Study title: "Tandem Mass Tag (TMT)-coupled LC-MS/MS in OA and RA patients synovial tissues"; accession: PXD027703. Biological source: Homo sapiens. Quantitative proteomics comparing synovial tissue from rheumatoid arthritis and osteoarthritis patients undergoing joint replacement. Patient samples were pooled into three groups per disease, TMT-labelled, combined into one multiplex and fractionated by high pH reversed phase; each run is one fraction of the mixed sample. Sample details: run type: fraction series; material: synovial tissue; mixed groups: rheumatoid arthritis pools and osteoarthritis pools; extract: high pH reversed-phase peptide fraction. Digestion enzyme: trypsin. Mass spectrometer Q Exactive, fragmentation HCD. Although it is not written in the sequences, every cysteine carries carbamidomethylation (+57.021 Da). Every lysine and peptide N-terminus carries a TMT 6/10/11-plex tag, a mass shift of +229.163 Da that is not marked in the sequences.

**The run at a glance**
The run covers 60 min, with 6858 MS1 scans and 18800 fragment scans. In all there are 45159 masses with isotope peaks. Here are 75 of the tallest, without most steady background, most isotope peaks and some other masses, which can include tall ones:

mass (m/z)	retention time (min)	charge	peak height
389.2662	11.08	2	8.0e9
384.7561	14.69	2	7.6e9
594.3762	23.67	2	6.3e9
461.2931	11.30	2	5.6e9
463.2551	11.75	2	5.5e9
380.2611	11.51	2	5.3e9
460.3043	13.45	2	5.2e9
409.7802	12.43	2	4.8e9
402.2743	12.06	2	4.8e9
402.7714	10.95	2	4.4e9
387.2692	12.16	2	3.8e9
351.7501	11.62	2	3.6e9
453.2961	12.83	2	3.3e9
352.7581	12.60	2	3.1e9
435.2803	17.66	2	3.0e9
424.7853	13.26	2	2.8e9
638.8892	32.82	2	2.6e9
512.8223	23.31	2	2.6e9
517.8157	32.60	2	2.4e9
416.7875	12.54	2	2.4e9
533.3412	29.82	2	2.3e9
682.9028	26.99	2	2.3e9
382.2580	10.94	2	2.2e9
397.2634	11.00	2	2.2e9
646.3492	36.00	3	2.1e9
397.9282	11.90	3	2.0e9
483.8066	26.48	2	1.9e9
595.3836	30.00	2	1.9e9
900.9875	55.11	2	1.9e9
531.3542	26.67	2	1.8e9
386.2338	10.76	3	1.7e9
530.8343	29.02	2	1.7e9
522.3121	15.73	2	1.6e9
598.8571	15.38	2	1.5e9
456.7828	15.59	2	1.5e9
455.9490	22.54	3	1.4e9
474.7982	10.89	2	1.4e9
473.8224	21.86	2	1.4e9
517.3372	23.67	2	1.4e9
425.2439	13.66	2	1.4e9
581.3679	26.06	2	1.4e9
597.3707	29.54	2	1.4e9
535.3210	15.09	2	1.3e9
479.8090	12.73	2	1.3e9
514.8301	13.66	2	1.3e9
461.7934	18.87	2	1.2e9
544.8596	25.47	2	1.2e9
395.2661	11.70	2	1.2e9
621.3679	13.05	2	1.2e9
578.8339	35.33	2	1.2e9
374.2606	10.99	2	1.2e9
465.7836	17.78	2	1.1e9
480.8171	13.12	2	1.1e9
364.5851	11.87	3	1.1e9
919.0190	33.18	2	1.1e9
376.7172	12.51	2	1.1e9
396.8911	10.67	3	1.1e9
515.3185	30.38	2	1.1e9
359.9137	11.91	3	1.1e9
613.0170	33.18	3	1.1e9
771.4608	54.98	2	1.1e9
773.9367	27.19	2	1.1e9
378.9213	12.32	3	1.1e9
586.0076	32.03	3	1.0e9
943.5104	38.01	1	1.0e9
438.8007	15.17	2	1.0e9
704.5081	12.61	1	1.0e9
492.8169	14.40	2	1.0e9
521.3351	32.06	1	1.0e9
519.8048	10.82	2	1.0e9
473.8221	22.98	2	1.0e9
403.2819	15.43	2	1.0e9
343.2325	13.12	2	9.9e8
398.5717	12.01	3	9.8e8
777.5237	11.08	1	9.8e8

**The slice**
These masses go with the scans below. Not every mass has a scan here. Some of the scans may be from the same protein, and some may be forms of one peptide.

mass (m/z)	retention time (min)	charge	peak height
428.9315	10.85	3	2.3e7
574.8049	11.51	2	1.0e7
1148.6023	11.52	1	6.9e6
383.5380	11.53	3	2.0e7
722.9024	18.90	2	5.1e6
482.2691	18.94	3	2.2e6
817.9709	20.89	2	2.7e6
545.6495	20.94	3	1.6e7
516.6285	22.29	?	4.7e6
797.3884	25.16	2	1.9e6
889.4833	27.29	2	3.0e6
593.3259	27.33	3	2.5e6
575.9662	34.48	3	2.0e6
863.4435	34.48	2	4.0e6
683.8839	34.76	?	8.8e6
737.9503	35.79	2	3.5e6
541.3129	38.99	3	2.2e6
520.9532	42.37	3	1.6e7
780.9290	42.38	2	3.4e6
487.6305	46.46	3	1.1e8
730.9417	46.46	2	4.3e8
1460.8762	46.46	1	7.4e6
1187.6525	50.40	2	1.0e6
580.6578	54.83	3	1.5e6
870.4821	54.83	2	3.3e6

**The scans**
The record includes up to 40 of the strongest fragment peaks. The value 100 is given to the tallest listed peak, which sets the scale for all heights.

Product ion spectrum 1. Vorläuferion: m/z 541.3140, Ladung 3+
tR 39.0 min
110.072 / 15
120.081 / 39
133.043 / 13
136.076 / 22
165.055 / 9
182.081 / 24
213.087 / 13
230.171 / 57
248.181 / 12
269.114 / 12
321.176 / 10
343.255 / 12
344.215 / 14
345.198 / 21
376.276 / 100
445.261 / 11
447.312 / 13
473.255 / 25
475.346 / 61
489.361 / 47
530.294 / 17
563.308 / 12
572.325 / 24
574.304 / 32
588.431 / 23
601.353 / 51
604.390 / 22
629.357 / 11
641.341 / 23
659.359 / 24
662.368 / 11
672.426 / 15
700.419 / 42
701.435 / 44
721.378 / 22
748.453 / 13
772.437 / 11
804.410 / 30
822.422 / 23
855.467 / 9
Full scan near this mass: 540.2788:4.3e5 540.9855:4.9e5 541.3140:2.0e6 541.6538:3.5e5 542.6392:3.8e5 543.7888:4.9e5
Putative IDs:
  NTEFTVPDLK, near certain, 99%
Fragment annotation:
  376.276 y1
  489.361 y2
  604.390 y3
  701.435 y4
  344.215 b1
  445.261 b2
  574.304 b3
  721.378 b4
  822.422 b5
  804.410 b5-18
  120.081 imm F
  230.171 intact tag

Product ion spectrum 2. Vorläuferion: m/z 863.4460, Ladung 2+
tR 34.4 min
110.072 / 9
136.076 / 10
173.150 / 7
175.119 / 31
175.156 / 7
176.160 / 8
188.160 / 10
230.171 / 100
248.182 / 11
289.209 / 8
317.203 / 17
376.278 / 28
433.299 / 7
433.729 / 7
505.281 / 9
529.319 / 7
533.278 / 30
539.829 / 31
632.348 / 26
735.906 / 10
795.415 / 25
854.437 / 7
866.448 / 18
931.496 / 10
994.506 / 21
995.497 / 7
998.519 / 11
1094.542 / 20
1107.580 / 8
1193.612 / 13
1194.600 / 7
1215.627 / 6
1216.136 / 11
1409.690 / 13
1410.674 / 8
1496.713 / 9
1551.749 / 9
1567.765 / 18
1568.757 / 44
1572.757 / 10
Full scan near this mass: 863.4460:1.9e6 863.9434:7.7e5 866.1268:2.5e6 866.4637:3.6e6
Putative IDs:
  SSEVYAQLCNVAR, near certain, 99%
Fragment annotation:
  175.119 y1
  1094.542 y9
  1193.612 y10
  1409.690 y12
  317.203 b1
  533.278 b3
  632.348 b4
  795.415 b5
  866.448 b6
  994.506 b7
  289.209 a1
  505.281 a3
  854.437 precursor-18^2
  136.076 imm Y
  230.171 intact tag

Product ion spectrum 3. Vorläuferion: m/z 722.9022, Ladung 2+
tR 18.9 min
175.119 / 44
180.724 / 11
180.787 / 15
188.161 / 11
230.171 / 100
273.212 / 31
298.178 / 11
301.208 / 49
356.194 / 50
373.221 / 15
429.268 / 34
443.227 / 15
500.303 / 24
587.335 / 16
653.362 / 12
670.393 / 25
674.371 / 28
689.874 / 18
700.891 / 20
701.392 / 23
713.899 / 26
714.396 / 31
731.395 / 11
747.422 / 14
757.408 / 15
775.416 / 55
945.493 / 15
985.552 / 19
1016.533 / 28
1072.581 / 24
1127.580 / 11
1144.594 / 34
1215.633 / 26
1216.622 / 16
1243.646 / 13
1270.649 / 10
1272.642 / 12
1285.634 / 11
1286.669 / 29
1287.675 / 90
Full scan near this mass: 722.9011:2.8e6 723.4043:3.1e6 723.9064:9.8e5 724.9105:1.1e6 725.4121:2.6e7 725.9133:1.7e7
Putative IDs:
  AQASSTPLSPTR, near certain, 99%
Fragment annotation:
  175.119 y1
  373.221 y3
  670.393 y6
  945.493 y9
  1016.533 y10
  1144.594 y11
  301.208 b1
  429.268 b2
  500.303 b3
  587.335 b4
  674.371 b5
  775.416 b6
  985.552 b8
  1072.581 b9
  356.194 y3-17
  443.227 y4-17
  653.362 y6-17
  1127.580 y11-17
  757.408 b6-18
  273.212 a1
  747.422 a6
  713.899 precursor-18^2
  714.396 precursor-17^2
  298.178 internal PLS
  230.171 intact tag

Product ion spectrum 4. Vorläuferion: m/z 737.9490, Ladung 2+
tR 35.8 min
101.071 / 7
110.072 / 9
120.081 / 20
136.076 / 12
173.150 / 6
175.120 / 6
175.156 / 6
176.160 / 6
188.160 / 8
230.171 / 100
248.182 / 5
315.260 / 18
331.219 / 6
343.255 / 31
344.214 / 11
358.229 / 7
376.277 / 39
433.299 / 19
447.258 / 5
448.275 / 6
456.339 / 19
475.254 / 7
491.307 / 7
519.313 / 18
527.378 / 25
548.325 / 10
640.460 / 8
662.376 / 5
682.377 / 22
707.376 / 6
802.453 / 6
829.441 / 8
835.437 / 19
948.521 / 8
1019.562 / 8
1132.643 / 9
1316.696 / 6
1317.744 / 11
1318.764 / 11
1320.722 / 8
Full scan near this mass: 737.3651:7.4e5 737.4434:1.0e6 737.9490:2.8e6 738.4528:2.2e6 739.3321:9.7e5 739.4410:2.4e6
Putative IDs:
  ILAIGASEDK, near certain, 99%
Fragment annotation:
  376.277 y1
  491.307 y2
  707.376 y4
  835.437 y6
  948.521 y7
  1019.562 y8
  1132.643 y9
  343.255 b1
  456.339 b2
  527.378 b3
  640.460 b4
  315.260 a1
  230.171 intact tag

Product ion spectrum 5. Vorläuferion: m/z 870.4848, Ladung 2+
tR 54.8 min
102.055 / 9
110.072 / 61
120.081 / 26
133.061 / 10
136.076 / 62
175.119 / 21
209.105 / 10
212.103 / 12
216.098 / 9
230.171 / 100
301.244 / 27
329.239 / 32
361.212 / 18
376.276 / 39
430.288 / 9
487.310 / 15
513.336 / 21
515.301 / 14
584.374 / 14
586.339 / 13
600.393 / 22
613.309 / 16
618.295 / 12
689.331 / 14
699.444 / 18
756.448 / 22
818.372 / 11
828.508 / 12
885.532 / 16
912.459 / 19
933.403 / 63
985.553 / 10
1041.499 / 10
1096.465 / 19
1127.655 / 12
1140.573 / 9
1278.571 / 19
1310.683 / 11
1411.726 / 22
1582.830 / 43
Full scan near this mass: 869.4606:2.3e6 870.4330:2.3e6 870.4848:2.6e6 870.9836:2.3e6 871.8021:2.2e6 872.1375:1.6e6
Putative IDs:
  VTGLVEGLEYQFR, near certain, 99%
Fragment annotation:
  175.119 y1
  613.309 y4
  912.459 y7
  1041.499 y8
  1140.573 y9
  1310.683 y11
  1411.726 y12
  329.239 b1
  430.288 b2
  487.310 b3
  600.393 b4
  828.508 b6
  885.532 b7
  1127.655 b9
  301.244 a1
  102.055 imm E
  120.081 imm F
  136.076 imm Y
  230.171 intact tag

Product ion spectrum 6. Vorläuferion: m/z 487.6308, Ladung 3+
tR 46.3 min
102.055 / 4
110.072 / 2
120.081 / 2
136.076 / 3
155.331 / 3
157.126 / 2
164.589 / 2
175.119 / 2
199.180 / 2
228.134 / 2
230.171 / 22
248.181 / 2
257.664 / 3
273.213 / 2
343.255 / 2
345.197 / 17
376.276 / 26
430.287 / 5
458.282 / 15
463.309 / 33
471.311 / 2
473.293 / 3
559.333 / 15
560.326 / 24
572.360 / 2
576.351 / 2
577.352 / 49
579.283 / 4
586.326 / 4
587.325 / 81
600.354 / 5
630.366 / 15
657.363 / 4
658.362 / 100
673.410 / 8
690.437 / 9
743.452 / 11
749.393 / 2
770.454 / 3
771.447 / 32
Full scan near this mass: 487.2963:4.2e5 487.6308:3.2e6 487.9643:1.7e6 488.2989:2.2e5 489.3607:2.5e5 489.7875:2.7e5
Putative IDs:
  DLEALLNSK, near certain, 99%
Fragment annotation:
  376.276 y1
  463.309 y2
  577.352 y3
  690.437 y4
  345.197 b1
  458.282 b2
  587.325 b3
  658.362 b4
  771.447 b5
  560.326 y3-17
  673.410 y4-17
  430.287 a2
  559.333 a3
  630.366 a4
  743.452 a5
  228.134 internal LN
  102.055 imm E
  230.171 intact tag

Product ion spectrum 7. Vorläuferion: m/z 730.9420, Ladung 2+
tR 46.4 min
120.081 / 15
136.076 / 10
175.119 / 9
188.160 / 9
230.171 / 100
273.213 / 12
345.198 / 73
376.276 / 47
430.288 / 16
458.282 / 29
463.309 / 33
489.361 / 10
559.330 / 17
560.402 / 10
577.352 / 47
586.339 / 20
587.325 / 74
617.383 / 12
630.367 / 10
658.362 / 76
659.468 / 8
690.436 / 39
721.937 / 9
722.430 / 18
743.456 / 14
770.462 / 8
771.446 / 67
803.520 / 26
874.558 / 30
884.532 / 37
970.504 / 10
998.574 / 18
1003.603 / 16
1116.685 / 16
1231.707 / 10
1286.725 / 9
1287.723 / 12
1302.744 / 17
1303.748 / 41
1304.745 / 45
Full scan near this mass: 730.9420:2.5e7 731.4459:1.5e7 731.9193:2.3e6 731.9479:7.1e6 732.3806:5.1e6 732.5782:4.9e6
The same neutral mass as scan 6, in a different charge state and at about the same time. Recurring here: that scan's b2, b3, b4, b5, y1, y2, y3 and y4.
Putative IDs:
  DLEALLNSK, near certain, 99%
Fragment annotation:
  376.276 y1
  463.309 y2
  577.352 y3
  690.436 y4
  803.520 y5
  874.558 y6
  1003.603 y7
  1116.685 y8
  345.198 b1
  458.282 b2
  587.325 b3
  658.362 b4
  771.446 b5
  884.532 b6
  998.574 b7
  430.288 a2
  559.330 a3
  630.367 a4
  743.456 a5
  721.937 precursor-18^2
  722.430 precursor-17^2
  230.171 intact tag

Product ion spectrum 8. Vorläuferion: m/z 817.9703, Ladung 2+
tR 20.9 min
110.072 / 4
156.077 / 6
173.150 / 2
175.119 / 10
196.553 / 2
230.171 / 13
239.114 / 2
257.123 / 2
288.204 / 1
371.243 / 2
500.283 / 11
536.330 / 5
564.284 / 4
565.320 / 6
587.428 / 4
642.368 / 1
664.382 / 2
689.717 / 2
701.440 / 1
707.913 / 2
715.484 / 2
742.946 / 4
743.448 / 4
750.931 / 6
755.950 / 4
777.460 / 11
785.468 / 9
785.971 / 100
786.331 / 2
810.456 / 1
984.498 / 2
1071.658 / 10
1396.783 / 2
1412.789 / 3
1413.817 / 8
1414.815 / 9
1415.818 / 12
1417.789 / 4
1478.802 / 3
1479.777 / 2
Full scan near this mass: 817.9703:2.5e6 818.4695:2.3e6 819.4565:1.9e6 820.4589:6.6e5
Putative IDs:
  KQLQDEM(ox)LR, very likely, 90%
Fragment annotation:
  175.119 y1
  288.204 y2
  564.284 y4
  587.428 b1
  715.484 b2
  1071.658 b5
  536.330 b5^2
  371.243 y3-64
  500.283 y4-64
  785.971 precursor-64^2
  230.171 intact tag

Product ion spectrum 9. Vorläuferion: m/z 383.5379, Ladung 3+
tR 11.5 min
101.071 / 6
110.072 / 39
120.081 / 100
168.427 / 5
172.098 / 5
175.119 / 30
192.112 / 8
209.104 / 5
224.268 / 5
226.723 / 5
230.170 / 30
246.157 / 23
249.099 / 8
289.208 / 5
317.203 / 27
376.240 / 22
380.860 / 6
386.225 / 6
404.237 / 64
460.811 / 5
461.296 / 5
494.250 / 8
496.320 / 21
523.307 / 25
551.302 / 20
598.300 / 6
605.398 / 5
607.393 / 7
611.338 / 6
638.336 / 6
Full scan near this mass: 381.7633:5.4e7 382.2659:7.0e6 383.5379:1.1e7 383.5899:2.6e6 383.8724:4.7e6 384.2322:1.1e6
Putative IDs:
  SSFSQHAR, near certain, 99%
Fragment annotation:
  175.119 y1
  246.157 y2
  192.112 y3^2
  598.300 y5
  317.203 b1
  404.237 b2
  551.302 b3
  638.336 b4
  494.250 y4-17
  386.225 b2-18
  289.208 a1
  376.240 a2
  523.307 a3
  209.104 internal HA
  101.071 imm Q
  110.072 imm H
  120.081 imm F
  230.170 intact tag

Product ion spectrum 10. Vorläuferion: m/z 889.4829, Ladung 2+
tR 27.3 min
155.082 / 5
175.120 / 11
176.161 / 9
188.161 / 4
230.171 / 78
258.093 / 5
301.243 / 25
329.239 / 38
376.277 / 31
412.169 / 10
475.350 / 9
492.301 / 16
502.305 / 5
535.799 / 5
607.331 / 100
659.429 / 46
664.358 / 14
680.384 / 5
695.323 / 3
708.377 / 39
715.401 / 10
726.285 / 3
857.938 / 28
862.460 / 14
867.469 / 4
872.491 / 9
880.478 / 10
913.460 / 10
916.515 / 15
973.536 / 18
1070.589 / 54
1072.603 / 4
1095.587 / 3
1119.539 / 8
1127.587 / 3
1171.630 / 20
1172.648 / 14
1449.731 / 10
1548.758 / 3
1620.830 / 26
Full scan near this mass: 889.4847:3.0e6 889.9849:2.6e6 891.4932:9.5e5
Putative IDs:
  VYDTPGPCPSVK, near certain, 99%
Fragment annotation:
  376.277 y1
  475.350 y2
  659.429 y4
  916.515 y6
  973.536 y7
  1070.589 y8
  535.799 y8^2
  1171.630 y9
  1449.731 y11
  329.239 b1
  492.301 b2
  607.331 b3
  708.377 b4
  862.460 b6
  1119.539 b8
  301.243 a1
  680.384 a4
  880.478 precursor-18^2
  155.082 internal PG
  258.093 internal PC
  412.169 internal PGPC
  230.171 intact tag

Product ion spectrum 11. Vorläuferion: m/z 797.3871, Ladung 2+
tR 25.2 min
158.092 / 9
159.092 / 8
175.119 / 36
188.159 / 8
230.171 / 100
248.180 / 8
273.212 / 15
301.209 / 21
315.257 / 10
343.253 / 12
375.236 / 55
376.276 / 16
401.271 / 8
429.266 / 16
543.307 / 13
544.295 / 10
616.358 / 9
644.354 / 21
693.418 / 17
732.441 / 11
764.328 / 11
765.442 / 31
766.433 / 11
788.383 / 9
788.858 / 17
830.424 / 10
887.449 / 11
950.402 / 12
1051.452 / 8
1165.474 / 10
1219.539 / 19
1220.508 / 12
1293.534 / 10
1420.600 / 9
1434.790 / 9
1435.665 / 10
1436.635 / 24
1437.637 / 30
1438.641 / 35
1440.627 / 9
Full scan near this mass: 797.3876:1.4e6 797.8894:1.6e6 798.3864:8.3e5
Putative IDs:
  AQNTWGCGN(deam)SLR, near certain, 99%
Fragment annotation:
  175.119 y1
  375.236 y3
  764.328 y7
  950.402 y8
  1051.452 y9
  301.209 b1
  429.266 b2
  543.307 b3
  644.354 b4
  830.424 b5
  887.449 b6
  1219.539 b9
  158.092 y1-17
  273.212 a1
  401.271 a2
  616.358 a4
  788.383 precursor-18^2
  788.858 precursor-17^2
  159.092 imm W
  230.171 intact tag

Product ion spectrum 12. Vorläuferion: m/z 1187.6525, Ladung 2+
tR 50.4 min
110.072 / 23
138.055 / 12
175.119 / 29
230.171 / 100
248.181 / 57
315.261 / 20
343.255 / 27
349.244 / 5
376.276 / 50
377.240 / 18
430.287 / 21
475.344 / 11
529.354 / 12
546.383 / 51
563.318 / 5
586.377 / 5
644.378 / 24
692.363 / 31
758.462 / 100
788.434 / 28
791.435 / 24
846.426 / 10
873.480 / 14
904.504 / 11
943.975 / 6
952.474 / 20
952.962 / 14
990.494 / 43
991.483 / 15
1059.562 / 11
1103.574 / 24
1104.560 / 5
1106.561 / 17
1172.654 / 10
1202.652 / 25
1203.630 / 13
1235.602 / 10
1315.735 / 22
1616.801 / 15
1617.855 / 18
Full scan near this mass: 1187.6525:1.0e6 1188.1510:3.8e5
Putative IDs:
  ISVGSDSDLVIWDPDAVK, near certain, 99%
Fragment annotation:
  376.276 y1
  475.344 y2
  546.383 y3
  758.462 y5
  873.480 y6
  1059.562 y7
  1172.654 y8
  343.255 b1
  430.287 b2
  529.354 b3
  586.377 b4
  788.434 b6
  990.494 b8
  1103.574 b9
  1202.652 b10
  1315.735 b11
  644.378 y4-17
  315.261 a1
  230.171 intact tag

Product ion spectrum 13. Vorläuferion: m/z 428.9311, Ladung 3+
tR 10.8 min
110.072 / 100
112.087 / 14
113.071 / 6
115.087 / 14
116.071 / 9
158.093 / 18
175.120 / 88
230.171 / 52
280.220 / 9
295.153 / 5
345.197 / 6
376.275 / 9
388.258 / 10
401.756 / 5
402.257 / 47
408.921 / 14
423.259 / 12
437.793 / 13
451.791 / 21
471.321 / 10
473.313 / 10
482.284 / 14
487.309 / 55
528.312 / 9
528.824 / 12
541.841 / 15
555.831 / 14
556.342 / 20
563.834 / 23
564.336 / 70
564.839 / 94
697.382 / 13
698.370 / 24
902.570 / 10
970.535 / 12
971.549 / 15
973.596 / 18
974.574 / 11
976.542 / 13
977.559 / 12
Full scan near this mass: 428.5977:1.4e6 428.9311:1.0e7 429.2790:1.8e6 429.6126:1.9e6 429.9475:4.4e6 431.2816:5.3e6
Putative IDs:
  LSKDAHR, likely, 75%
  something unlisted, long shot, 25%
Fragment annotation:
  175.120 y1
  902.570 b4
  451.791 b4^2
  973.596 b5
  487.309 b5^2
  555.831 b6^2
  158.093 y1-17
  295.153 y2-17
  423.259 precursor-17^3
  110.072 imm H
  112.087 imm R-17
  230.171 intact tag

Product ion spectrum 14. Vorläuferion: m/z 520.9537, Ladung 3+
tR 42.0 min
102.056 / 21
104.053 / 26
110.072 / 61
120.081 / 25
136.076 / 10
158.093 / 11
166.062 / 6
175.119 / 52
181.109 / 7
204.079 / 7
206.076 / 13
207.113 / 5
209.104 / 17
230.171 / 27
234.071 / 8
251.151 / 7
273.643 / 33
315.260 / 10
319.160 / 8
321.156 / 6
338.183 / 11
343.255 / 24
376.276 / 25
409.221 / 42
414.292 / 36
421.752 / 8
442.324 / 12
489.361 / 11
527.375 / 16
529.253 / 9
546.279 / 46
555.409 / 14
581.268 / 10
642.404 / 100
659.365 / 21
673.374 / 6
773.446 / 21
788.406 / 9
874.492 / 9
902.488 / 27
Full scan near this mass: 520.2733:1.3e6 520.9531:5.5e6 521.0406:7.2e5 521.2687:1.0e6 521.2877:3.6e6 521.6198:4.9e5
Putative IDs:
  LALDMEIHAYR, near certain, 99%
Fragment annotation:
  175.119 y1
  338.183 y2
  409.221 y3
  546.279 y4
  273.643 y4^2
  659.365 y5
  788.406 y6
  343.255 b1
  414.292 b2
  527.375 b3
  642.404 b4
  773.446 b5
  902.488 b6
  158.093 y1-17
  321.156 y2-17
  529.253 y4-17
  315.260 a1
  874.492 a6
  181.109 internal HA-28
  209.104 internal HA
  251.151 internal IH
  102.056 imm E
  104.053 imm M
  110.072 imm H
  136.076 imm Y
  230.171 intact tag

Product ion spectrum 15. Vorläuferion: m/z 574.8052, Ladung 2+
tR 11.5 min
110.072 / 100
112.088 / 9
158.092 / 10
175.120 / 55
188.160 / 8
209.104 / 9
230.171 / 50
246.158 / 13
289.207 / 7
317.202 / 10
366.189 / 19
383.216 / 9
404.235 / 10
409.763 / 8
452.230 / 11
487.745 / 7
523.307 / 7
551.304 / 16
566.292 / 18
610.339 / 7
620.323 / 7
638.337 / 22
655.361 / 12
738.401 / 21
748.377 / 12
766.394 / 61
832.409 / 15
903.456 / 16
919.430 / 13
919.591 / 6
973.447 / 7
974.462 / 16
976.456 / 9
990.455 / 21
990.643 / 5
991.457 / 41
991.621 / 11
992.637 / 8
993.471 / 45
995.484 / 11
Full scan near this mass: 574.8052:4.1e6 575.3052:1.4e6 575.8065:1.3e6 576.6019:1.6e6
Same neutral mass as scan 9, in a different charge state and at about the same time. The peaks in common include scan 9's b1, b2, b3, b4, y1 and y2.
Putative IDs:
  SSFSQHAR, near certain, 99%
Fragment annotation:
  175.120 y1
  246.158 y2
  383.216 y3
  832.409 y7
  317.202 b1
  404.235 b2
  551.304 b3
  638.337 b4
  766.394 b5
  903.456 b6
  452.230 b6^2
  487.745 b7^2
  158.092 y1-17
  366.189 y3-17
  620.323 b4-18
  289.207 a1
  523.307 a3
  610.339 a4
  738.401 a5
  566.292 precursor-17^2
  209.104 internal HA
  110.072 imm H
  112.088 imm R-17
  230.171 intact tag

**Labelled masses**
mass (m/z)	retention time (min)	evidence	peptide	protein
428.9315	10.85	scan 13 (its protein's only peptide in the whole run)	LSKDAHR (uncertain)	POR, if the peptide is right (rests on one peptide)
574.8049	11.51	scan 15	SSFSQHAR	LMNA
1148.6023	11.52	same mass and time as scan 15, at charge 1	SSFSQHAR	LMNA
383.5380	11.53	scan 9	SSFSQHAR	LMNA
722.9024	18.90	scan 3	AQASSTPLSPTR	LMNA
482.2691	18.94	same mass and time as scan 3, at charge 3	AQASSTPLSPTR	LMNA
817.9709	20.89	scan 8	KQLQDEM(ox)LR	LMNA
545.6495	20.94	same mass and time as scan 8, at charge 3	KQLQDEM(ox)LR	LMNA
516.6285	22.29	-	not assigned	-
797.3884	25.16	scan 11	AQNTWGCGN(deam)SLR	LMNA
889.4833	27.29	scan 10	VYDTPGPCPSVK	TTN
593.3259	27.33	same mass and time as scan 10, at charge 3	VYDTPGPCPSVK	TTN
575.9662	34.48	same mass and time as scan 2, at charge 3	SSEVYAQLCNVAR	LTBP2
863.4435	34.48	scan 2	SSEVYAQLCNVAR	LTBP2
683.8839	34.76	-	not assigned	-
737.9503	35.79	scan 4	ILAIGASEDK	DLAT
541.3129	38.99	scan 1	NTEFTVPDLK	TTN
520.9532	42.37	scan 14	LALDMEIHAYR	LMNA
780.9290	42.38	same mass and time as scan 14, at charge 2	LALDMEIHAYR	LMNA
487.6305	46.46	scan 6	DLEALLNSK	LMNA
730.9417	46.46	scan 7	DLEALLNSK	LMNA
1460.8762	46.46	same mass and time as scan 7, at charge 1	DLEALLNSK	LMNA
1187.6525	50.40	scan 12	ISVGSDSDLVIWDPDAVK	DPYSL3
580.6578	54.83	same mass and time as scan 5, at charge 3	VTGLVEGLEYQFR	TTN
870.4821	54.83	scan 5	VTGLVEGLEYQFR	TTN

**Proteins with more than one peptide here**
- Scans 1, 5 and 10: 3 peptides of Titin (TTN, Q8WZ42). These scans cover residues 29829-29841, 30326-30335 and 30461-30472 of its 34350 residues.
- Scans 3, 6, 7, 8, 9, 11, 14 and 15: 6 peptides of Prelamin-A/C (LMNA, P02545). These scans cover residues 14-25, 136-144, 181-189, 367-377, 428-435 and 516-527 of its 664 residues.